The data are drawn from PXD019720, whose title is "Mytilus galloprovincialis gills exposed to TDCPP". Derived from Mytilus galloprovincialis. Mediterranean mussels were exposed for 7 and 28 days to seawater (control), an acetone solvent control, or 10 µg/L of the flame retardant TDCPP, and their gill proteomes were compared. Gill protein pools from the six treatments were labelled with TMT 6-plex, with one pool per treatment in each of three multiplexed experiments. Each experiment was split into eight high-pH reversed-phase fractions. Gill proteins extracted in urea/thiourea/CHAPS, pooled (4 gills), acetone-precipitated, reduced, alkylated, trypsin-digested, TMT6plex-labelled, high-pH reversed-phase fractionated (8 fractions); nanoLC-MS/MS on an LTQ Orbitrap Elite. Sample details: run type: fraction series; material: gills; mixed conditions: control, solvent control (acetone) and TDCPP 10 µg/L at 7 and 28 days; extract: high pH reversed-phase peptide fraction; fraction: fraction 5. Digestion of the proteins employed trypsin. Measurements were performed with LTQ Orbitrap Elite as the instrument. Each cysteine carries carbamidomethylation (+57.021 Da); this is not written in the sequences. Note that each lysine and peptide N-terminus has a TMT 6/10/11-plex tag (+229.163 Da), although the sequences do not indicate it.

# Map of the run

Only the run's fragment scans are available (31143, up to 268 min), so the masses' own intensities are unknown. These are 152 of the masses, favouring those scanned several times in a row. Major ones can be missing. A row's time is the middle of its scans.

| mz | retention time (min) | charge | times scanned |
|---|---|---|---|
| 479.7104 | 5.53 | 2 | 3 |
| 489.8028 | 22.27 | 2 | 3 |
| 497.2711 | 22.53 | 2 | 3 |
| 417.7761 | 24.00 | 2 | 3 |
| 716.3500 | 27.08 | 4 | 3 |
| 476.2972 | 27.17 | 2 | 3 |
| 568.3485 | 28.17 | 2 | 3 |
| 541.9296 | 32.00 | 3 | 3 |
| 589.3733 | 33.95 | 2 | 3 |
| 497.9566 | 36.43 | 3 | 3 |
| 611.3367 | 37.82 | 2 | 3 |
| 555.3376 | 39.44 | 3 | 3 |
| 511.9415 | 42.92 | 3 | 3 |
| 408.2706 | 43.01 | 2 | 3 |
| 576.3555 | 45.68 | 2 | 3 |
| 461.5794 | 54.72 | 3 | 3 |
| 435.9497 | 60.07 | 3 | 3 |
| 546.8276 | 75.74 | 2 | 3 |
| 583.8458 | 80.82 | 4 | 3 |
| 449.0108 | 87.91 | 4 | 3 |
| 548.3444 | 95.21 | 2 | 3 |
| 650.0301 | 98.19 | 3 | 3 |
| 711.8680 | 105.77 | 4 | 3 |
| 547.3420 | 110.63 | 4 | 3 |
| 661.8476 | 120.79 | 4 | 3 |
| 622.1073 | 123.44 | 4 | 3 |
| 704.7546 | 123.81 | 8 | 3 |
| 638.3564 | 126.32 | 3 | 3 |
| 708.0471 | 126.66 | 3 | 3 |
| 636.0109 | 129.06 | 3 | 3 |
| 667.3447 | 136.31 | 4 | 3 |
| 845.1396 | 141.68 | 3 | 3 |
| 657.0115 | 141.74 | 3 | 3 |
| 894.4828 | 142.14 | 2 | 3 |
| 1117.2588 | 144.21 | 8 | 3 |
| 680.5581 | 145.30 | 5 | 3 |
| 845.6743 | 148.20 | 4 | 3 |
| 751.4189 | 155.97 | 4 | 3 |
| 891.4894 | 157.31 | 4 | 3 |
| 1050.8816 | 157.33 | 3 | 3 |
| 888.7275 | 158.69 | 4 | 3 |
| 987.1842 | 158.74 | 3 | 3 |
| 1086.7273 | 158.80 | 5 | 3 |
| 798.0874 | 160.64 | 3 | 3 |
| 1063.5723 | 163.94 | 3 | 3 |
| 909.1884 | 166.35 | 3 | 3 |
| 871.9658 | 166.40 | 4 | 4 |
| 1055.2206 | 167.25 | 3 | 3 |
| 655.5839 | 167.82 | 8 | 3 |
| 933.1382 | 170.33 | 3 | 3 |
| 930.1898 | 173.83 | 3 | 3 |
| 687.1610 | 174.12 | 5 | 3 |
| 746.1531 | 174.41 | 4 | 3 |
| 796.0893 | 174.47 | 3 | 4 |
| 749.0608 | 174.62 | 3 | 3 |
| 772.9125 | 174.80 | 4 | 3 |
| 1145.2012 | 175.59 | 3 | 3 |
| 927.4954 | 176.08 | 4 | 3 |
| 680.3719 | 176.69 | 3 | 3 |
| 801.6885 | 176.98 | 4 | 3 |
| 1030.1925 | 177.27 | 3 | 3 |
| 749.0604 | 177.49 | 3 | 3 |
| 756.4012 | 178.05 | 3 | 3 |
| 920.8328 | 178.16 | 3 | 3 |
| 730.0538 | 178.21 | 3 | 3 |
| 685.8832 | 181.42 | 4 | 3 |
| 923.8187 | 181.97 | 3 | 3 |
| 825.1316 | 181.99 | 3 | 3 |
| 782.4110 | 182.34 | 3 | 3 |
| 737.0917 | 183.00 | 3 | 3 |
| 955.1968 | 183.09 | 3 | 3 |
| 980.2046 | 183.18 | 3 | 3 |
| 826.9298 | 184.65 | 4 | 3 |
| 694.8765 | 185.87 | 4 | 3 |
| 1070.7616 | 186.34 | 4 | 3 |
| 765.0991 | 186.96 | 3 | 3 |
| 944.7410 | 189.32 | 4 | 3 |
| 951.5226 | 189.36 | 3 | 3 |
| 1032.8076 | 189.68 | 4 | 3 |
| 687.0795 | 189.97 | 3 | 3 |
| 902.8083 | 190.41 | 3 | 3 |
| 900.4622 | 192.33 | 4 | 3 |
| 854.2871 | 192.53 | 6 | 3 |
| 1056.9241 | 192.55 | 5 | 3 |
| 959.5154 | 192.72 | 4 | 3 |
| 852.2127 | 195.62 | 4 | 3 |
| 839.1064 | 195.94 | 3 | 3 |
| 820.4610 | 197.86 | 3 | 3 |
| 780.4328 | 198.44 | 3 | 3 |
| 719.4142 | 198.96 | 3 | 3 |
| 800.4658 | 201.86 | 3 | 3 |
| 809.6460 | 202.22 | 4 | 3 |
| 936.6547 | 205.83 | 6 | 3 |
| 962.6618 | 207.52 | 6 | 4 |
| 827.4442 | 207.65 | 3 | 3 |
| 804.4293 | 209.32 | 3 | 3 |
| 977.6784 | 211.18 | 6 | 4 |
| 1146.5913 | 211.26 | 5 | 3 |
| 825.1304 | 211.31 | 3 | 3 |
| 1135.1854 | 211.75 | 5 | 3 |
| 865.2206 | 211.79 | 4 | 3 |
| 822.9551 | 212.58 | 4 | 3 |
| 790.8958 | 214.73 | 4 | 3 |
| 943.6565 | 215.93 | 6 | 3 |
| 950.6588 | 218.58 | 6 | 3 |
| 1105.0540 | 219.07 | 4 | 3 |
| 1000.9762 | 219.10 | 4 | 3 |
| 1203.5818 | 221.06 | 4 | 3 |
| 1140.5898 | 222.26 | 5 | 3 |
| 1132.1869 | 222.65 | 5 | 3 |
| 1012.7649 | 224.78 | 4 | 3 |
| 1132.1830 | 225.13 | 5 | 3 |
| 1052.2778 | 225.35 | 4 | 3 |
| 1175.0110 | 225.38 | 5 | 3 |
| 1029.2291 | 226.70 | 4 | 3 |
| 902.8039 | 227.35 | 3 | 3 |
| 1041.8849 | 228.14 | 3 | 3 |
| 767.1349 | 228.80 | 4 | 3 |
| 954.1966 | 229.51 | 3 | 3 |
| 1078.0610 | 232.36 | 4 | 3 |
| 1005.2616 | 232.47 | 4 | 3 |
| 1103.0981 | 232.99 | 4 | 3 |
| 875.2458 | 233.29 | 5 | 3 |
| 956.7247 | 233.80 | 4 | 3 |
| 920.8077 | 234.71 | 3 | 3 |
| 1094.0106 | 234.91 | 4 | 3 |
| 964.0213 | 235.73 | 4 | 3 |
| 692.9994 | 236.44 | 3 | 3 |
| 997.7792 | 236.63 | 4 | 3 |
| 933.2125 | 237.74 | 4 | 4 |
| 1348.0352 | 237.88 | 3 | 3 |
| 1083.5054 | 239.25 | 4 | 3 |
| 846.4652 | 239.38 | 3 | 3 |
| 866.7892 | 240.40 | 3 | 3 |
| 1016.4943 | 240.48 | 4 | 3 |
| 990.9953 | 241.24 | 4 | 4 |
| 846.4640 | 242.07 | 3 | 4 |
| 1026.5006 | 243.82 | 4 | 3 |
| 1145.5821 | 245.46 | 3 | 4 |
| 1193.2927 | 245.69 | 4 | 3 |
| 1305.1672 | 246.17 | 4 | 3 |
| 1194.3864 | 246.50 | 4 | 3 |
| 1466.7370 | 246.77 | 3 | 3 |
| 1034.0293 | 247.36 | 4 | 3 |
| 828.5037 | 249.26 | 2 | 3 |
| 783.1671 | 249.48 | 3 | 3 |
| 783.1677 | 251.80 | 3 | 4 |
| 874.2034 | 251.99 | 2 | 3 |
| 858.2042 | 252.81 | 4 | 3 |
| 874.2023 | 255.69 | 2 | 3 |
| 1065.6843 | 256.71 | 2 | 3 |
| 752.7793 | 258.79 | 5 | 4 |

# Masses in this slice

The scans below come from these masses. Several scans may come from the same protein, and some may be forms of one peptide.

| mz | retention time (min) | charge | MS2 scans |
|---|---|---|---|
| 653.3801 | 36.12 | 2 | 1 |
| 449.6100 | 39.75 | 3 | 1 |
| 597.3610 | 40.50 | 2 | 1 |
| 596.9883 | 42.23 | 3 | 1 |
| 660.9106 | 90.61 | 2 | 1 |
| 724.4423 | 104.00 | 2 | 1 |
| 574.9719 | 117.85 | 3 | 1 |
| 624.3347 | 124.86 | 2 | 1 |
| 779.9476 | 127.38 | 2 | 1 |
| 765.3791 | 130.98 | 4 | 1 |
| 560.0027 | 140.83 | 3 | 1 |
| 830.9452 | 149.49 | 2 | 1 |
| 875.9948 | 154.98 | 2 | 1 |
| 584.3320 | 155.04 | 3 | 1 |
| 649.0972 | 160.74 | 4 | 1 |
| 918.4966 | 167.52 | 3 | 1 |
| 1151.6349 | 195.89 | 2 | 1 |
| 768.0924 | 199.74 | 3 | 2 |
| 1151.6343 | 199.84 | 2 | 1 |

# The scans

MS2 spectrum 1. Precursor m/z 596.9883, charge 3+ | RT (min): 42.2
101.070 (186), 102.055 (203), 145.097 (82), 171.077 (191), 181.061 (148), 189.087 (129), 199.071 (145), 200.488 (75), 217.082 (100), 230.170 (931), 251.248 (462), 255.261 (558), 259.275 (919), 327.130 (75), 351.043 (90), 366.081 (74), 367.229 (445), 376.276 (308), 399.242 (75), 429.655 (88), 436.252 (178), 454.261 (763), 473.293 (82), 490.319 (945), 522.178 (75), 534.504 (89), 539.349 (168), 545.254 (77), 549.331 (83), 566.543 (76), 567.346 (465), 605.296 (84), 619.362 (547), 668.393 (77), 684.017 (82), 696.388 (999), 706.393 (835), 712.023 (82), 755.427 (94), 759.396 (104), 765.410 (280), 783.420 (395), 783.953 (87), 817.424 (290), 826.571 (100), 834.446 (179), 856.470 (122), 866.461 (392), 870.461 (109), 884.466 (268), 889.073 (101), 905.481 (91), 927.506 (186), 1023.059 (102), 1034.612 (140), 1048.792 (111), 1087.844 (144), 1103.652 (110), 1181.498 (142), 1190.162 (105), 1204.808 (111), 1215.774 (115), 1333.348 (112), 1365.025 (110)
Leading candidate: HSIESTAQSENK (99%)
Labelled peaks:
| m/z | ion |
|---|---|
| 101.070 | Q immonium |
| 102.055 | E immonium |
| 171.077 | ST-H2O internal |
| 189.087 | ST internal |
| 199.071 | ES-H2O internal |
| 217.082 | ES internal |
| 230.170 | tag ion |
| 367.229 | b1 |
| 376.276 | y1 |
| 436.252 | b2-H2O |
| 454.261 | b2 |
| 473.293 | y2-NH3 |
| 490.319 | y2 |
| 539.349 | a3 |
| 549.331 | b3-H2O |
| 567.346 | b3 |
| 619.362 | y3 |
| 668.393 | a4 |
| 696.388 | b4 |
| 706.393 | y4 |
| 755.427 | a5 |
| 765.410 | b5-H2O |
| 783.420 | b5 |
| 817.424 | y5-NH3 |
| 834.446 | y5 |
| 856.470 | a6 |
| 866.461 | b6-H2O |
| 884.466 | b6 |
| 905.481 | y6 |

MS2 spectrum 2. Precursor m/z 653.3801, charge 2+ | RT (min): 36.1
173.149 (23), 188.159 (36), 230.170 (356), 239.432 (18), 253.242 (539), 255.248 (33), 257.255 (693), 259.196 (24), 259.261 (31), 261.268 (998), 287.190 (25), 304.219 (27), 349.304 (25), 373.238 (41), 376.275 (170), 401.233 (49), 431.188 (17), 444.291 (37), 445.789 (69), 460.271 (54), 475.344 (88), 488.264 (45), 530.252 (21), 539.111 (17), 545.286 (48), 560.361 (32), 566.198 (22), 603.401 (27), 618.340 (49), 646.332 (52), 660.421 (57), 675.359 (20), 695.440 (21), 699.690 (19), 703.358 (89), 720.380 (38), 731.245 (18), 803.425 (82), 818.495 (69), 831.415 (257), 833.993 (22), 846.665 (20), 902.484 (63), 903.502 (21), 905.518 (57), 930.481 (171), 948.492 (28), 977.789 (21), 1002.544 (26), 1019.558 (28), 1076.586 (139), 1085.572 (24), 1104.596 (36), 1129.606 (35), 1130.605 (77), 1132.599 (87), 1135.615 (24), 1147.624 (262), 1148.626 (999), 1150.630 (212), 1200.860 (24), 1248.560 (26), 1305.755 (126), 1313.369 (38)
Leading candidate: GNSGTGQVK (99%)
Labelled peaks:
| m/z | ion |
|---|---|
| 230.170 | tag ion |
| 259.196 | a1 |
| 287.190 | b1 |
| 373.238 | a2 |
| 376.275 | y1 |
| 401.233 | b2 |
| 460.271 | a3 |
| 475.344 | y2 |
| 488.264 | b3 |
| 545.286 | b4 |
| 603.401 | y3 |
| 618.340 | a5 |
| 646.332 | b5 |
| 660.421 | y4 |
| 675.359 | a6 |
| 703.358 | b6 |
| 818.495 | y6 |
| 831.415 | b7 |
| 902.484 | a8 |
| 905.518 | y7 |
| 930.481 | b8 |
| 1002.544 | y8-NH3 |
| 1019.558 | y8 |
| 1305.755 | p |

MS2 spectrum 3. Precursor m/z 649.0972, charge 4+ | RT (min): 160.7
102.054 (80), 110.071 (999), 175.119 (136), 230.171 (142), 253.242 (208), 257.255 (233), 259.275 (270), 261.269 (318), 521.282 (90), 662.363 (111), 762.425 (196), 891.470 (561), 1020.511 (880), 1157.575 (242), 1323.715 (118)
Leading candidate: IKSDYEELHEELQQAFR (90%)
Labelled peaks:
| m/z | ion |
|---|---|
| 102.054 | E immonium |
| 110.071 | H immonium |
| 175.119 | y1 |
| 230.171 | tag ion |
| 521.282 | y4 |
| 662.363 | b7²⁺ |
| 762.425 | y6 |
| 891.470 | y7 |
| 1020.511 | y8 |
| 1157.575 | y9 |
| 1323.715 | b7 |

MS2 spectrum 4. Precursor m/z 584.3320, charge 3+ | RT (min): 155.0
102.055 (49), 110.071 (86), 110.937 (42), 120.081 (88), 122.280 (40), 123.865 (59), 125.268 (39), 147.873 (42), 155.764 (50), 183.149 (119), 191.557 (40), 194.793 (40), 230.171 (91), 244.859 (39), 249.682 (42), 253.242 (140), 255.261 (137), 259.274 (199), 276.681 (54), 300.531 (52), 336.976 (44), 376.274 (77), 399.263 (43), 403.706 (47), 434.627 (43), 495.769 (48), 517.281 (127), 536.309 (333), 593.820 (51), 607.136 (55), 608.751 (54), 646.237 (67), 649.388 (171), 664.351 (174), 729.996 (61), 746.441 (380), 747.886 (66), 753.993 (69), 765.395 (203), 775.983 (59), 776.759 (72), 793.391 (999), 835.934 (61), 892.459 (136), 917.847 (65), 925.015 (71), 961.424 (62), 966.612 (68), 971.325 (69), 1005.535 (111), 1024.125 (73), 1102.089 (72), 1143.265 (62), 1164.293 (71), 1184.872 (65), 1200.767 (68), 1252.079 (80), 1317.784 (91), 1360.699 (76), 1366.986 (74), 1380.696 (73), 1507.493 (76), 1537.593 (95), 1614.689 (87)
Leading candidate: SAEFEVLPICK (99%)
Labelled peaks:
| m/z | ion |
|---|---|
| 102.055 | E immonium |
| 120.081 | F immonium |
| 230.171 | tag ion |
| 376.274 | y1 |
| 517.281 | b3 |
| 536.309 | y2 |
| 649.388 | y3 |
| 664.351 | b4 |
| 746.441 | y4 |
| 765.395 | a5 |
| 793.391 | b5 |
| 892.459 | b6 |
| 1005.535 | b7 |

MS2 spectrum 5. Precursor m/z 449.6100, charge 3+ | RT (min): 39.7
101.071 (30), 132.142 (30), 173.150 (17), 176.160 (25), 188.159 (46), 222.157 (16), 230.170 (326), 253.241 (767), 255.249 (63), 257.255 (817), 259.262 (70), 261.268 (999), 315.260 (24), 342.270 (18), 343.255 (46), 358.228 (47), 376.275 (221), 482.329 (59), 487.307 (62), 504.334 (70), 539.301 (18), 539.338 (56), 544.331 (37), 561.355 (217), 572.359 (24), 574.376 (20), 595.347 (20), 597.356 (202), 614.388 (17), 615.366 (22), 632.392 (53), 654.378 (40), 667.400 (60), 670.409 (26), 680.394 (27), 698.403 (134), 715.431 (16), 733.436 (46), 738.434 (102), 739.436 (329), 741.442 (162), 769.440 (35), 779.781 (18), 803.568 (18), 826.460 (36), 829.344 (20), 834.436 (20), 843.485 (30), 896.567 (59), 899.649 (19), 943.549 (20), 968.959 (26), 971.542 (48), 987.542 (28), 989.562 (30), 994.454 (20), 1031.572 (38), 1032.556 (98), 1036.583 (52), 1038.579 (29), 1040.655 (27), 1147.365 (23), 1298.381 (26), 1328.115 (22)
Leading candidate: IRDTAGQK (99%)
Labelled peaks:
| m/z | ion |
|---|---|
| 101.071 | Q immonium |
| 230.170 | tag ion |
| 315.260 | a1 |
| 343.255 | b1 |
| 376.275 | y1 |
| 482.329 | b2-NH3 |
| 487.307 | y2-NH3 |
| 504.334 | y2 |
| 544.331 | y3-NH3 |
| 561.355 | y3 |
| 597.356 | b3-NH3 |
| 614.388 | b3 |
| 615.366 | y4-NH3 |
| 632.392 | y4 |
| 698.403 | b4-NH3 |
| 715.431 | b4 |
| 733.436 | y5 |
| 769.440 | b5-NH3 |
| 826.460 | b6-NH3 |
| 843.485 | b6 |
| 943.549 | a7 |
| 971.542 | b7 |
| 987.542 | y7-NH3 |

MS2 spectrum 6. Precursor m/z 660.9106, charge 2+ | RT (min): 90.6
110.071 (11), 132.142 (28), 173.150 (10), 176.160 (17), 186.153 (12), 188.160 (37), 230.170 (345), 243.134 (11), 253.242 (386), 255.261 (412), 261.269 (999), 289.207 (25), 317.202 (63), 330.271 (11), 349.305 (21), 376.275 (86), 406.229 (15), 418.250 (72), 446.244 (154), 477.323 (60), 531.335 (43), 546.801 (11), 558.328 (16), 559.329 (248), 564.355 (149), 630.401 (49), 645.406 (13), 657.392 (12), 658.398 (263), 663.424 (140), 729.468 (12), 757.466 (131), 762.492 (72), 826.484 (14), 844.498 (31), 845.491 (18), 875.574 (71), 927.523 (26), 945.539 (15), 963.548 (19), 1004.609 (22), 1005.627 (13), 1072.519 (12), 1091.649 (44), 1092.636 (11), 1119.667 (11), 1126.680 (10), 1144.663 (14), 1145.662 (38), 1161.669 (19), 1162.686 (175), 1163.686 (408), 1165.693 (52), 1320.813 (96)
Leading candidate: SELVVSTK (99%)
Labelled peaks:
| m/z | ion |
|---|---|
| 230.170 | tag ion |
| 289.207 | a1 |
| 317.202 | b1 |
| 376.275 | y1 |
| 418.250 | a2 |
| 446.244 | b2 |
| 477.323 | y2 |
| 531.335 | a3 |
| 559.329 | b3 |
| 564.355 | y3 |
| 630.401 | a4 |
| 658.398 | b4 |
| 663.424 | y4 |
| 729.468 | a5 |
| 757.466 | b5 |
| 762.492 | y5 |
| 826.484 | b6-H2O |
| 844.498 | b6 |
| 875.574 | y6 |
| 945.539 | b7 |
| 1320.813 | p |

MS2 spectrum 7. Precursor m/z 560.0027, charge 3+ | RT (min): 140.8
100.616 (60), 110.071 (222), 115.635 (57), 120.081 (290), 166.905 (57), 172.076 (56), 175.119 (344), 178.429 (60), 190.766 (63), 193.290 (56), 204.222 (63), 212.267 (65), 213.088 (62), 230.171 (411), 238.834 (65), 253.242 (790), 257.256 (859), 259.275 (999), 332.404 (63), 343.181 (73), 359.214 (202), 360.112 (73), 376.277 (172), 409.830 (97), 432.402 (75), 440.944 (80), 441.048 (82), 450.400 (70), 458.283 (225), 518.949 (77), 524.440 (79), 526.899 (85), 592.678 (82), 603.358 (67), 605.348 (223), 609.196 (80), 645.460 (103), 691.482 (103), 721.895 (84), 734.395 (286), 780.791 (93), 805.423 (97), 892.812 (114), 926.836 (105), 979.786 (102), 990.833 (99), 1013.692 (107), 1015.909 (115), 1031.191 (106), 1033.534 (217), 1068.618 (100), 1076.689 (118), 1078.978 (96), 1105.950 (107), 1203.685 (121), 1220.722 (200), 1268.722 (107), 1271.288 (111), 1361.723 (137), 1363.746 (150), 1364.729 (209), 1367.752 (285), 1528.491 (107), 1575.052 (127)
Leading candidate: EVFEALDKIR (99%)
Labelled peaks:
| m/z | ion |
|---|---|
| 120.081 | F immonium |
| 175.119 | y1 |
| 230.171 | tag ion |
| 359.214 | b1 |
| 458.283 | b2 |
| 605.348 | b3 |
| 645.460 | y3 |
| 734.395 | b4 |
| 805.423 | b5 |
| 1033.534 | b7 |
| 1203.685 | y8-NH3 |
| 1220.722 | y8 |

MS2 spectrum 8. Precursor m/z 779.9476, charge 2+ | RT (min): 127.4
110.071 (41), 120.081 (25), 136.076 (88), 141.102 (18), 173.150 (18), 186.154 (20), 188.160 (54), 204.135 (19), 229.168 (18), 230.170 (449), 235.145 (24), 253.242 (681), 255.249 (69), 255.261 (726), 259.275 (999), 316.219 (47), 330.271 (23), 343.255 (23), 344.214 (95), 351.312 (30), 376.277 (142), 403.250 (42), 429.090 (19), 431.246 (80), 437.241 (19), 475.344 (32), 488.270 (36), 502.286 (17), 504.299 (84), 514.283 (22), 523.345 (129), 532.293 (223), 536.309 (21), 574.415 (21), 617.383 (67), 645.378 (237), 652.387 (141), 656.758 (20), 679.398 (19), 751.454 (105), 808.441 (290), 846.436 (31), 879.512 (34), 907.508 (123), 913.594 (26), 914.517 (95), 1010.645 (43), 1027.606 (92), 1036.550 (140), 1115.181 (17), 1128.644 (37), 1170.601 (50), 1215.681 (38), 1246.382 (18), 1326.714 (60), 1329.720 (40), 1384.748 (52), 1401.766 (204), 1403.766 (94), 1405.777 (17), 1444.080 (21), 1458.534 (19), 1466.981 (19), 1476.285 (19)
Leading candidate: NSTIYVEFK (99%)
Labelled peaks:
| m/z | ion |
|---|---|
| 120.081 | F immonium |
| 136.076 | Y immonium |
| 230.170 | tag ion |
| 316.219 | a1 |
| 344.214 | b1 |
| 376.277 | y1 |
| 403.250 | a2 |
| 431.246 | b2 |
| 504.299 | a3 |
| 514.283 | b3-H2O |
| 523.345 | y2 |
| 532.293 | b3 |
| 617.383 | a4 |
| 645.378 | b4 |
| 652.387 | y3 |
| 751.454 | y4 |
| 808.441 | b5 |
| 879.512 | a6 |
| 907.508 | b6 |
| 914.517 | y5 |
| 1027.606 | y6 |
| 1036.550 | b7 |
| 1128.644 | y7 |
| 1215.681 | y8 |

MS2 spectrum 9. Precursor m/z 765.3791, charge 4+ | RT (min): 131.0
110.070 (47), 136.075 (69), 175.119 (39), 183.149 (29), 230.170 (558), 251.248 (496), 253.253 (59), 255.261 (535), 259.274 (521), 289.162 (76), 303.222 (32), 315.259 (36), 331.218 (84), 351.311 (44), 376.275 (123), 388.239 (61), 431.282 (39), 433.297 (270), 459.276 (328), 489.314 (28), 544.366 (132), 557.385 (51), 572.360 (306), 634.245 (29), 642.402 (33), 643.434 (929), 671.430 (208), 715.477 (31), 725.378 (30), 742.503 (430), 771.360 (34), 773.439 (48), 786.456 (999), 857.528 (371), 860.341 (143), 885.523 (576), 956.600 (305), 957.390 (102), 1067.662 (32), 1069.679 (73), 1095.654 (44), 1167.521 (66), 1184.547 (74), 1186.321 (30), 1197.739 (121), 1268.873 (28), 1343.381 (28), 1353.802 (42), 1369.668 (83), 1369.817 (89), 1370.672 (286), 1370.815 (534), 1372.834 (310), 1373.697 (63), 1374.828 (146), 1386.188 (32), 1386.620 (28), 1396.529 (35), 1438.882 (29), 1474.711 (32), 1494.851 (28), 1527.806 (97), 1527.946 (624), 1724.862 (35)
Leading candidate: IITWCTYHKDDPLPPEDDDNR (90%)
Labelled peaks:
| m/z | ion |
|---|---|
| 110.070 | H immonium |
| 136.075 | Y immonium |
| 175.119 | y1 |
| 230.170 | tag ion |
| 289.162 | y2 |
| 315.259 | a1 |
| 557.385 | b3 |
| 634.245 | y5 |
| 860.341 | y7 |
| 957.390 | y8 |
| 1167.521 | y10 |
Likely also present: TGAIVDVPIGK, charge 2, m/z 764.48; its peaks: y1 376.275, b2 388.239, y2 433.297, b3 459.276, b4 572.360, y4 643.434, b5 671.430, y5 742.503, b6 786.456, y6 857.528, b7 885.523, y7 956.600, y8 1069.679, b9 1095.654, y10 1197.739

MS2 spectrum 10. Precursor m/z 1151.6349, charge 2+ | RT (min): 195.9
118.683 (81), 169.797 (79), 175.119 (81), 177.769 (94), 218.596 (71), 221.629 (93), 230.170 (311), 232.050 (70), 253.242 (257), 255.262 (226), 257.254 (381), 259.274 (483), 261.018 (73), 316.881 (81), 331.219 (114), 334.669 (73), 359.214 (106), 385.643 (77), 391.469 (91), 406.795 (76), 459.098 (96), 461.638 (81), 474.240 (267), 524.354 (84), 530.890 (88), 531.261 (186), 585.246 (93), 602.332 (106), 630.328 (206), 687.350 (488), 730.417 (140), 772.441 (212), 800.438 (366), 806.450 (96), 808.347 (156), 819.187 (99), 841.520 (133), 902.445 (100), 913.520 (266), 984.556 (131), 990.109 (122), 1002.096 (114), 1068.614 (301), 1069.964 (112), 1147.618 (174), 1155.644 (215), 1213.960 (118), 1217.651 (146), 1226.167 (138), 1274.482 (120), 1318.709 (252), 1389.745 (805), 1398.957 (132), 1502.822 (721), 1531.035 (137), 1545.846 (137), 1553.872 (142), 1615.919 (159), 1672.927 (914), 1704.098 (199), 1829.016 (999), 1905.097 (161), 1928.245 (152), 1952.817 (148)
Leading candidate: EN(+0.98)GVGILAYSPLQQGLLSGR (99%)
Labelled peaks:
| m/z | ion |
|---|---|
| 175.119 | y1 |
| 230.170 | tag ion |
| 331.219 | a1 |
| 359.214 | b1 |
| 474.240 | b2 |
| 531.261 | b3 |
| 602.332 | a4 |
| 630.328 | b4 |
| 687.350 | b5 |
| 730.417 | y7 |
| 772.441 | a6 |
| 800.438 | b6 |
| 913.520 | b7 |
| 984.556 | b8 |
| 1068.614 | y10 |
| 1147.618 | b9 |
| 1155.644 | y11 |
| 1318.709 | y12 |
| 1389.745 | y13 |
| 1502.822 | y14 |
| 1615.919 | y15 |
| 1672.927 | y16 |
| 1829.016 | y18 |

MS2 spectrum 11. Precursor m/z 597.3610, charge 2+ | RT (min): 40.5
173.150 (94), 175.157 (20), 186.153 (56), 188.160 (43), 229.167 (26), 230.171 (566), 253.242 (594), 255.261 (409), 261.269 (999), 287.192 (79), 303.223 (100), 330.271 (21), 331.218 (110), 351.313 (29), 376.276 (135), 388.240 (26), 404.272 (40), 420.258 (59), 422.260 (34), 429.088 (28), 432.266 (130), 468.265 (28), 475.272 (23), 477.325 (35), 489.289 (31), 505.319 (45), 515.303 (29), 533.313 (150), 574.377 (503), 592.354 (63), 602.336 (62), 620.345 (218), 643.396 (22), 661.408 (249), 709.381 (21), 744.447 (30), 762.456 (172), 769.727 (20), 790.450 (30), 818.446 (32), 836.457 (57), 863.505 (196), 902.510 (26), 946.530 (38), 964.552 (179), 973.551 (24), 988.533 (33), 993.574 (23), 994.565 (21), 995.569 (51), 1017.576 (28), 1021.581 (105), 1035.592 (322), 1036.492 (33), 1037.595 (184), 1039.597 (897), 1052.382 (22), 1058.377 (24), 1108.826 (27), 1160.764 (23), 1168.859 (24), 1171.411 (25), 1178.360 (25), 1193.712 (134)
Leading candidate: TTTSPTK (99%)
Labelled peaks:
| m/z | ion |
|---|---|
| 230.171 | tag ion |
| 303.223 | a1 |
| 331.218 | b1 |
| 376.276 | y1 |
| 404.272 | a2 |
| 432.266 | b2 |
| 477.325 | y2 |
| 505.319 | a3 |
| 515.303 | b3-H2O |
| 533.313 | b3 |
| 574.377 | y3 |
| 592.354 | a4 |
| 602.336 | b4-H2O |
| 620.345 | b4 |
| 643.396 | y4-H2O |
| 661.408 | y4 |
| 744.447 | y5-H2O |
| 762.456 | y5 |
| 790.450 | a6 |
| 818.446 | b6 |
| 863.505 | y6 |
| 1193.712 | p |

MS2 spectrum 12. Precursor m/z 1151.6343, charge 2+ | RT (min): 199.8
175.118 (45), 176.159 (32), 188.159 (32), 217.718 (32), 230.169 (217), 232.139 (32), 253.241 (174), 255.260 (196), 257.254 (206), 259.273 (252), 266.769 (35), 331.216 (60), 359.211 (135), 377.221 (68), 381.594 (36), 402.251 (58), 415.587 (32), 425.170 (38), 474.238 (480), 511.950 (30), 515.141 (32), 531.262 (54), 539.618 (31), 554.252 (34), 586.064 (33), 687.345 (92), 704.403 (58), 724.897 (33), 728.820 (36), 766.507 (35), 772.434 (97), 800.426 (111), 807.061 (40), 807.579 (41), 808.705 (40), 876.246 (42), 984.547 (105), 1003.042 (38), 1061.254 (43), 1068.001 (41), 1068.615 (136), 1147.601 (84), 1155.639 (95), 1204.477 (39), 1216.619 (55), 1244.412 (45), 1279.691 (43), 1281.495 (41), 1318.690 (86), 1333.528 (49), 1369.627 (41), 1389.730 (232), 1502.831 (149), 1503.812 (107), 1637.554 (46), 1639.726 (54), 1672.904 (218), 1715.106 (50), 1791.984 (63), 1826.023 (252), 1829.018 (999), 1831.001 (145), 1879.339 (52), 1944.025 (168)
The same precursor as scan 10, but 4 min later. Recurring here: that scan's y1, y10, y11, y12, y13, y14, y16 and y18.
Leading candidate: EN(+0.98)GVGILAYSPLQQGLLSGR (99%)
Labelled peaks:
| m/z | ion |
|---|---|
| 175.118 | y1 |
| 230.169 | tag ion |
| 232.139 | y2 |
| 331.216 | a1 |
| 359.211 | b1 |
| 474.238 | b2 |
| 531.262 | b3 |
| 687.345 | b5 |
| 772.434 | a6 |
| 800.426 | b6 |
| 984.547 | b8 |
| 1068.615 | y10 |
| 1147.601 | b9 |
| 1155.639 | y11 |
| 1216.619 | b10-H2O |
| 1318.690 | y12 |
| 1389.730 | y13 |
| 1502.831 | y14 |
| 1672.904 | y16 |
| 1829.018 | y18 |
| 1944.025 | y19 |

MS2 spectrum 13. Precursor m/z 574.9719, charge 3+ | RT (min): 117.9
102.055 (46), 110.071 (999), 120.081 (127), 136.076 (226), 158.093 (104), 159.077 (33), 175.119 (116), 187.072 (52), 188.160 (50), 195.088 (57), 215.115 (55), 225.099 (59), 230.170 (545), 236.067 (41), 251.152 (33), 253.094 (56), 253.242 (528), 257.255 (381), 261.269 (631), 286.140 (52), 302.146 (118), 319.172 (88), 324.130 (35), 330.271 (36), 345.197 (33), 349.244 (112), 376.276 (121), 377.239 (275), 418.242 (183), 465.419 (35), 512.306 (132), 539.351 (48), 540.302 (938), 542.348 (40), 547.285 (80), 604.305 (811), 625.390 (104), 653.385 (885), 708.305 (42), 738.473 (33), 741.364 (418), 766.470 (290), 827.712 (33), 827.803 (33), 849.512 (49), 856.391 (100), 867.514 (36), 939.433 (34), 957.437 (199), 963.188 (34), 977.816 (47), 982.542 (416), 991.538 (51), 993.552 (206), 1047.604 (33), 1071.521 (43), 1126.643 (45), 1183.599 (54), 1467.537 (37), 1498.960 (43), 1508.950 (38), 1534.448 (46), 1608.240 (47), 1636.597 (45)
Leading candidate: FYLITDHGEVSGR (99%)
Labelled peaks:
| m/z | ion |
|---|---|
| 102.055 | E immonium |
| 110.071 | H immonium |
| 120.081 | F immonium |
| 136.076 | Y immonium |
| 158.093 | y1-NH3 |
| 159.077 | GE-CO internal |
| 175.119 | y1 |
| 187.072 | GE internal |
| 195.088 | HG internal |
| 215.115 | y2-NH3 |
| 225.099 | DH-CO internal |
| 230.170 | tag ion |
| 253.094 | DH internal |
| 286.140 | GEV internal |
| 302.146 | y3-NH3 |
| 319.172 | y3 |
| 324.130 | HGE internal |
| 349.244 | a1 |
| 377.239 | b1 |
| 418.242 | y4 |
| 512.306 | a2 |
| 540.302 | b2 |
| 547.285 | y5 |
| 604.305 | y6 |
| 625.390 | a3 |
| 653.385 | b3 |
| 738.473 | a4 |
| 741.364 | y7 |
| 766.470 | b4 |
| 849.512 | b5-H2O |
| 856.391 | y8 |
| 867.514 | b5 |
| 939.433 | y9-H2O |
| 957.437 | y9 |
| 982.542 | b6 |
| 1183.599 | y11 |

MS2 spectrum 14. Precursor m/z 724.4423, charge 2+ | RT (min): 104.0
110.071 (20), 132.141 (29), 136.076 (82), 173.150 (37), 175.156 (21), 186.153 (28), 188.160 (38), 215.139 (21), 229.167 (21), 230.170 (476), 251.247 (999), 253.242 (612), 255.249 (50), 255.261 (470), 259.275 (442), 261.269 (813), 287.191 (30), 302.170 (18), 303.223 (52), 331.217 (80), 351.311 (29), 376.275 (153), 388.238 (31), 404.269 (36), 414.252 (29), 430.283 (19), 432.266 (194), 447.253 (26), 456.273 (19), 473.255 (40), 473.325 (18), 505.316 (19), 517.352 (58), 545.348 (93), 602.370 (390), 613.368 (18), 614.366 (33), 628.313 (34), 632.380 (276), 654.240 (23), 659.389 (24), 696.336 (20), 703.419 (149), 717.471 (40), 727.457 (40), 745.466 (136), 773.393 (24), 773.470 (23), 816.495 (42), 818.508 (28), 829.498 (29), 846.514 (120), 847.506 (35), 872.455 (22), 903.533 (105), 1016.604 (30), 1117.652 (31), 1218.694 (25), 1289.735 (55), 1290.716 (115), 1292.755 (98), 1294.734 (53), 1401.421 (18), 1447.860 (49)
Leading candidate: TTISITPEK (99%)
Labelled peaks:
| m/z | ion |
|---|---|
| 230.170 | tag ion |
| 302.170 | TIS internal |
| 303.223 | a1 |
| 331.217 | b1 |
| 376.275 | y1 |
| 404.269 | a2 |
| 414.252 | b2-H2O |
| 432.266 | b2 |
| 505.316 | y2 |
| 517.352 | a3 |
| 545.348 | b3 |
| 602.370 | y3 |
| 614.366 | b4-H2O |
| 632.380 | b4 |
| 703.419 | y4 |
| 717.471 | a5 |
| 727.457 | b5-H2O |
| 745.466 | b5 |
| 816.495 | y5 |
| 846.514 | b6 |
| 903.533 | y6 |
| 1016.604 | y7 |
| 1117.652 | y8 |

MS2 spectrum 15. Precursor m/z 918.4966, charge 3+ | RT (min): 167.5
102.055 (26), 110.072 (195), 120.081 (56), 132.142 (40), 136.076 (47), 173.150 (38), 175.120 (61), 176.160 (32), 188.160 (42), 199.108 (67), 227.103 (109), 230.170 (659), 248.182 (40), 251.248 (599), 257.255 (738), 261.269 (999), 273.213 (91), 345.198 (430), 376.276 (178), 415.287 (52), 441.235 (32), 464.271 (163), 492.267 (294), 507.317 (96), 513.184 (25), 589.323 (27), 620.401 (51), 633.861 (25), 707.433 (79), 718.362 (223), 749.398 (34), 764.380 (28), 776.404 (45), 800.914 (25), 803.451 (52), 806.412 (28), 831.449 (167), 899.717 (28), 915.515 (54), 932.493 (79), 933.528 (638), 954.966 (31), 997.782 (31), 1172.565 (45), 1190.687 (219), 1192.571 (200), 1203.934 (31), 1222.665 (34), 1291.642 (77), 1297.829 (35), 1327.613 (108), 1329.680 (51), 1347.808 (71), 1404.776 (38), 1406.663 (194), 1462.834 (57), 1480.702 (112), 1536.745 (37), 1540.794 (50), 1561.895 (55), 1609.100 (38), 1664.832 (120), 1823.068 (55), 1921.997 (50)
Leading candidate: DFPELTMEVDGKPESIMK (99%)
Labelled peaks:
| m/z | ion |
|---|---|
| 102.055 | E immonium |
| 120.081 | F immonium |
| 230.170 | tag ion |
| 345.198 | b1 |
| 376.276 | y1 |
| 441.235 | PELT internal |
| 464.271 | a2 |
| 492.267 | b2 |
| 507.317 | y2 |
| 589.323 | b3 |
| 620.401 | y3 |
| 707.433 | y4 |
| 718.362 | b4 |
| 803.451 | a5 |
| 831.449 | b5 |
| 915.515 | y6-H2O |
| 932.493 | b6 |
| 933.528 | y6 |
| 1192.571 | b8 |
| 1291.642 | b9 |
| 1347.808 | y8 |
| 1406.663 | b10 |
| 1462.834 | y9 |
| 1561.895 | y10 |

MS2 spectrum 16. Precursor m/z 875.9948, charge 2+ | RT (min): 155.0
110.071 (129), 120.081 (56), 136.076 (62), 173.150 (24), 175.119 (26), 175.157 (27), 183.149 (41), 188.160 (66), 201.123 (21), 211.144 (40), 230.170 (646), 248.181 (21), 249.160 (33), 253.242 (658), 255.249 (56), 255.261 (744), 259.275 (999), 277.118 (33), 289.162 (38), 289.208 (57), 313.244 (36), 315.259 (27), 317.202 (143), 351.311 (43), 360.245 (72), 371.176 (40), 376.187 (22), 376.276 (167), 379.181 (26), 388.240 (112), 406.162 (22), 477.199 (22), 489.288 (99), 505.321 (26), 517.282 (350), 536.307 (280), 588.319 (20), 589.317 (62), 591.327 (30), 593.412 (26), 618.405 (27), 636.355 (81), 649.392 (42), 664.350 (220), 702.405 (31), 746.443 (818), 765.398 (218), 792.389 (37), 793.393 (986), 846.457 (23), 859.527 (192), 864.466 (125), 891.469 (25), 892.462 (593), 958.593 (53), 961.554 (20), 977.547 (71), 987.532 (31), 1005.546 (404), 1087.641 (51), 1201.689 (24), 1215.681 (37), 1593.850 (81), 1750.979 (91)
The same neutral mass as scan 4, in a different charge state and at about the same time. The peaks in common include that scan's b4, b5, b6, b7, y1, y2, y3 and y4.
Leading candidate: SAEFEVLPICK (99%)
Labelled peaks:
| m/z | ion |
|---|---|
| 120.081 | F immonium |
| 183.149 | LP-CO internal |
| 211.144 | LP internal |
| 230.170 | tag ion |
| 277.118 | EF internal |
| 289.208 | a1 |
| 317.202 | b1 |
| 360.245 | a2 |
| 371.176 | PIC internal |
| 376.187 | FEV internal |
| 376.276 | y1 |
| 388.240 | b2 |
| 406.162 | EFE internal |
| 477.199 | AEFE internal |
| 489.288 | a3 |
| 517.282 | b3 |
| 536.307 | y2 |
| 636.355 | a4 |
| 649.392 | y3 |
| 664.350 | b4 |
| 746.443 | y4 |
| 765.398 | a5 |
| 793.393 | b5 |
| 859.527 | y5 |
| 864.466 | a6 |
| 892.462 | b6 |
| 958.593 | y6 |
| 977.547 | a7 |
| 987.532 | b7-H2O |
| 1005.546 | b7 |
| 1087.641 | y7 |
| 1215.681 | b9 |
| 1750.979 | p |

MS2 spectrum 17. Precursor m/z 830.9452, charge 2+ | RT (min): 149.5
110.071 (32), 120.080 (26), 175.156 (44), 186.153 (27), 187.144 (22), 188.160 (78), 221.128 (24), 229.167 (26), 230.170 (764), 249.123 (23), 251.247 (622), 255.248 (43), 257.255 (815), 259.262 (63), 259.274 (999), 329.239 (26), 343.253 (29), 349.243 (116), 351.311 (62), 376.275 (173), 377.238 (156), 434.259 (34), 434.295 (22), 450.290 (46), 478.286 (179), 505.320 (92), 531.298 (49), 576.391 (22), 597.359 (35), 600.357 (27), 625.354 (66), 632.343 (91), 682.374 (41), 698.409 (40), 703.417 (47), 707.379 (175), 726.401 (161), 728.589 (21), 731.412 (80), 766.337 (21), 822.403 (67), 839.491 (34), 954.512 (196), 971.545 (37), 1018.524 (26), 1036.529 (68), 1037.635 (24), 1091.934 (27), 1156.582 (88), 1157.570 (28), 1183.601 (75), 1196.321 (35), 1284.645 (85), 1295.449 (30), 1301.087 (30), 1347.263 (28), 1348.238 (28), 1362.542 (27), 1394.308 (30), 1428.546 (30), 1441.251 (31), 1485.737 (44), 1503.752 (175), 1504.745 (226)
Leading candidate: FTFTIDSDEK (99%)
Labelled peaks:
| m/z | ion |
|---|---|
| 120.080 | F immonium |
| 230.170 | tag ion |
| 349.243 | a1 |
| 376.275 | y1 |
| 377.238 | b1 |
| 450.290 | a2 |
| 478.286 | b2 |
| 505.320 | y2 |
| 597.359 | a3 |
| 625.354 | b3 |
| 698.409 | a4 |
| 707.379 | y4 |
| 726.401 | b4 |
| 822.403 | y5 |
| 839.491 | b5 |
| 954.512 | b6 |
| 1018.524 | y7-H2O |
| 1036.529 | y7 |
| 1183.601 | y8 |
| 1284.645 | y9 |

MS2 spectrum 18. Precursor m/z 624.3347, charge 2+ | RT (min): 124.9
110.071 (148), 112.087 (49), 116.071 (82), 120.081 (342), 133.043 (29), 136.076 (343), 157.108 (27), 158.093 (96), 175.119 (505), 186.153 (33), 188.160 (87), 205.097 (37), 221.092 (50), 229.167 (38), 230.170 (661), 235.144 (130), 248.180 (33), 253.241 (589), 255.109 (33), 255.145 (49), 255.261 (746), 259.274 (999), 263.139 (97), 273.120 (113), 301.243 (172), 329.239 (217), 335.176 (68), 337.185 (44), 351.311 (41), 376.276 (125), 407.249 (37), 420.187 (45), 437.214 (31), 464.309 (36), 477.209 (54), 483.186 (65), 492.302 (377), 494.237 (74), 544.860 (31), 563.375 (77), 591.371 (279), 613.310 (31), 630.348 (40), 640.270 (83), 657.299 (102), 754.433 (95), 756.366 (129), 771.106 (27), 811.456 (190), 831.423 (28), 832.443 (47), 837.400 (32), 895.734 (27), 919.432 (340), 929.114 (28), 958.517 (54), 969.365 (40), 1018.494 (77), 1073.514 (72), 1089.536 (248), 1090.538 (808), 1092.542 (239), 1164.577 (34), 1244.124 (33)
Leading candidate: VYVYGFDR (99%)
Labelled peaks:
| m/z | ion |
|---|---|
| 112.087 | R-NH3 immonium |
| 120.081 | F immonium |
| 136.076 | Y immonium |
| 157.108 | y1-H2O |
| 158.093 | y1-NH3 |
| 175.119 | y1 |
| 230.170 | tag ion |
| 273.120 | y2-NH3 |
| 301.243 | a1 |
| 329.239 | b1 |
| 420.187 | y3-NH3 |
| 437.214 | y3 |
| 464.309 | a2 |
| 477.209 | y4-NH3 |
| 483.186 | YGFD internal |
| 492.302 | b2 |
| 494.237 | y4 |
| 563.375 | a3 |
| 591.371 | b3 |
| 640.270 | y5-NH3 |
| 657.299 | y5 |
| 754.433 | b4 |
| 756.366 | y6 |
| 811.456 | b5 |
| 919.432 | y7 |
| 958.517 | b6 |

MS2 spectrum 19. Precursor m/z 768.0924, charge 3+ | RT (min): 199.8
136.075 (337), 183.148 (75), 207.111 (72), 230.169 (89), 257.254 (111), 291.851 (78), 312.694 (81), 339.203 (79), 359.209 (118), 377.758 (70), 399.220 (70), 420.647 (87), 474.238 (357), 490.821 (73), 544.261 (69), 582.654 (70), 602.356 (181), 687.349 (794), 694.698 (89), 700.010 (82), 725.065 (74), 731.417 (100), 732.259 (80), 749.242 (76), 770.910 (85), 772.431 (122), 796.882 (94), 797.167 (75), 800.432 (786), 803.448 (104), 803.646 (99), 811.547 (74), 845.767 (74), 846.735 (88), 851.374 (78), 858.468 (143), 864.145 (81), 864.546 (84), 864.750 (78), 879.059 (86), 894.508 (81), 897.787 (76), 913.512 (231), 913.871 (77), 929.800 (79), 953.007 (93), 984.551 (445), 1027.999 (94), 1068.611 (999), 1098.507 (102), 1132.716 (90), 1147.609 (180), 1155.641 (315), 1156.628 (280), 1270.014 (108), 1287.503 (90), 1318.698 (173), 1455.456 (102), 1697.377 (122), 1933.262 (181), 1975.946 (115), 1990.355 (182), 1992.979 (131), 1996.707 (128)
Same neutral mass as scan 10, in a different charge state, but 4 min later. The peaks in common include that scan's b5, b6, b7, b8, b9, y10, y11 and y12.
Leading candidate: EN(+0.98)GVGILAYSPLQQGLLSGR (99%)
Labelled peaks:
| m/z | ion |
|---|---|
| 136.075 | Y immonium |
| 230.169 | tag ion |
| 339.203 | PLQ internal |
| 359.209 | b1 |
| 474.238 | b2 |
| 602.356 | y6 |
| 687.349 | b5 |
| 772.431 | a6 |
| 800.432 | b6 |
| 858.468 | y8 |
| 913.512 | b7 |
| 984.551 | b8 |
| 1068.611 | y10 |
| 1147.609 | b9 |
| 1155.641 | y11 |
| 1318.698 | y12 |

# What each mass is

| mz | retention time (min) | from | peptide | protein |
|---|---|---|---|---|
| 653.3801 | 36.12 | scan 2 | GNSGTGQVK | Integrin alpha 9 (A0A8B6HJY6) |
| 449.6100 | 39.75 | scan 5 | IRDTAGQK | 6-phosphogluconate dehydrogenase, decarboxylating (A0A8B6H4C2) |
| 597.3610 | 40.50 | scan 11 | TTTSPTK | EF-hand domain-containing protein (A0A8B6EQ50) |
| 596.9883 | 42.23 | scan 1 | HSIESTAQSENK | H(+)-transporting two-sector ATPase (A0A8B6EUI4) |
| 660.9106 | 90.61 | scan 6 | SELVVSTK | Uncharacterized protein (A0A8B6HNV5) |
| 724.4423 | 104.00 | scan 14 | TTISITPEK | EF-hand domain-containing protein (A0A8B6EQ50) |
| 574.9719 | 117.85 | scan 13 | FYLITDHGEVSGR | Uncharacterized protein (A0A8B6HNV5) |
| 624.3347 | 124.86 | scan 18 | VYVYGFDR | Integrin alpha 9 (A0A8B6HJY6) |
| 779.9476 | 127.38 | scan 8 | NSTIYVEFK | Uncharacterized protein (A0A8B6BK61) |
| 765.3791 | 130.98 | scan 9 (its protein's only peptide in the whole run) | IITWCTYHKDDPLPPEDDDNR | S-phase kinase-associated protein 1 (A0A8B6GBX1) (rests on one peptide) |
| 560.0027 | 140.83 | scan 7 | EVFEALDKIR | NADP-dependent oxidoreductase domain-containing protein (A0A8B6GIM7) |
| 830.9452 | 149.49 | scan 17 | FTFTIDSDEK | Uncharacterized protein (A0A8B6BK61) |
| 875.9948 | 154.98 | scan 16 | SAEFEVLPICK | NADP-dependent oxidoreductase domain-containing protein (A0A8B6GIM7) |
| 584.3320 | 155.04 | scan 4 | SAEFEVLPICK | NADP-dependent oxidoreductase domain-containing protein (A0A8B6GIM7) |
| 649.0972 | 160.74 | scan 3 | IKSDYEELHEELQQAFR | H(+)-transporting two-sector ATPase (A0A8B6EUI4) |
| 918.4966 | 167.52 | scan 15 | DFPELTMEVDGKPESIMK | H(+)-transporting two-sector ATPase (A0A8B6EUI4) |
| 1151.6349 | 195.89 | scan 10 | EN(+0.98)GVGILAYSPLQQGLLSGR | NADP-dependent oxidoreductase domain-containing protein (A0A8B6GIM7) |
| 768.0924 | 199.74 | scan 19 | EN(+0.98)GVGILAYSPLQQGLLSGR | NADP-dependent oxidoreductase domain-containing protein (A0A8B6GIM7) |
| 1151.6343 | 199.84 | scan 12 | EN(+0.98)GVGILAYSPLQQGLLSGR | NADP-dependent oxidoreductase domain-containing protein (A0A8B6GIM7) |

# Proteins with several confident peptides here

- Scans 1, 3 and 15: 3 peptides of H(+)-transporting two-sector ATPase (MGAL_10B024598, A0A8B6EUI4). These scans cover residues 296-313, 559-570 and 603-619 of its 623 residues.
- Scans 2 and 18: 2 peptides of Integrin alpha 9 (MGAL_10B013679, A0A8B6HJY6). These scans cover residues 273-281 and 351-358 of its 968 residues.
- Scans 4, 7, 10, 12, 16 and 19: 3 peptides of NADP-dependent oxidoreductase domain-containing protein (MGAL_10B014845, A0A8B6GIM7). These scans cover residues 9-39 and 74-83 of its 162 residues.
- Scans 6 and 13: 2 peptides of Uncharacterized protein (MGAL_10B014376, A0A8B6HNV5). These scans cover residues 146-153 and 157-169 of its 257 residues.
- Scans 8 and 17: 2 peptides of Uncharacterized protein (MGAL_10B067292, A0A8B6BK61). These scans cover residues 37-45 and 85-94 of its 141 residues.
- Scans 11 and 14: 2 peptides of EF-hand domain-containing protein (MGAL_10B052765, A0A8B6EQ50). These scans cover residues 73-79 and 143-151 of its 359 residues.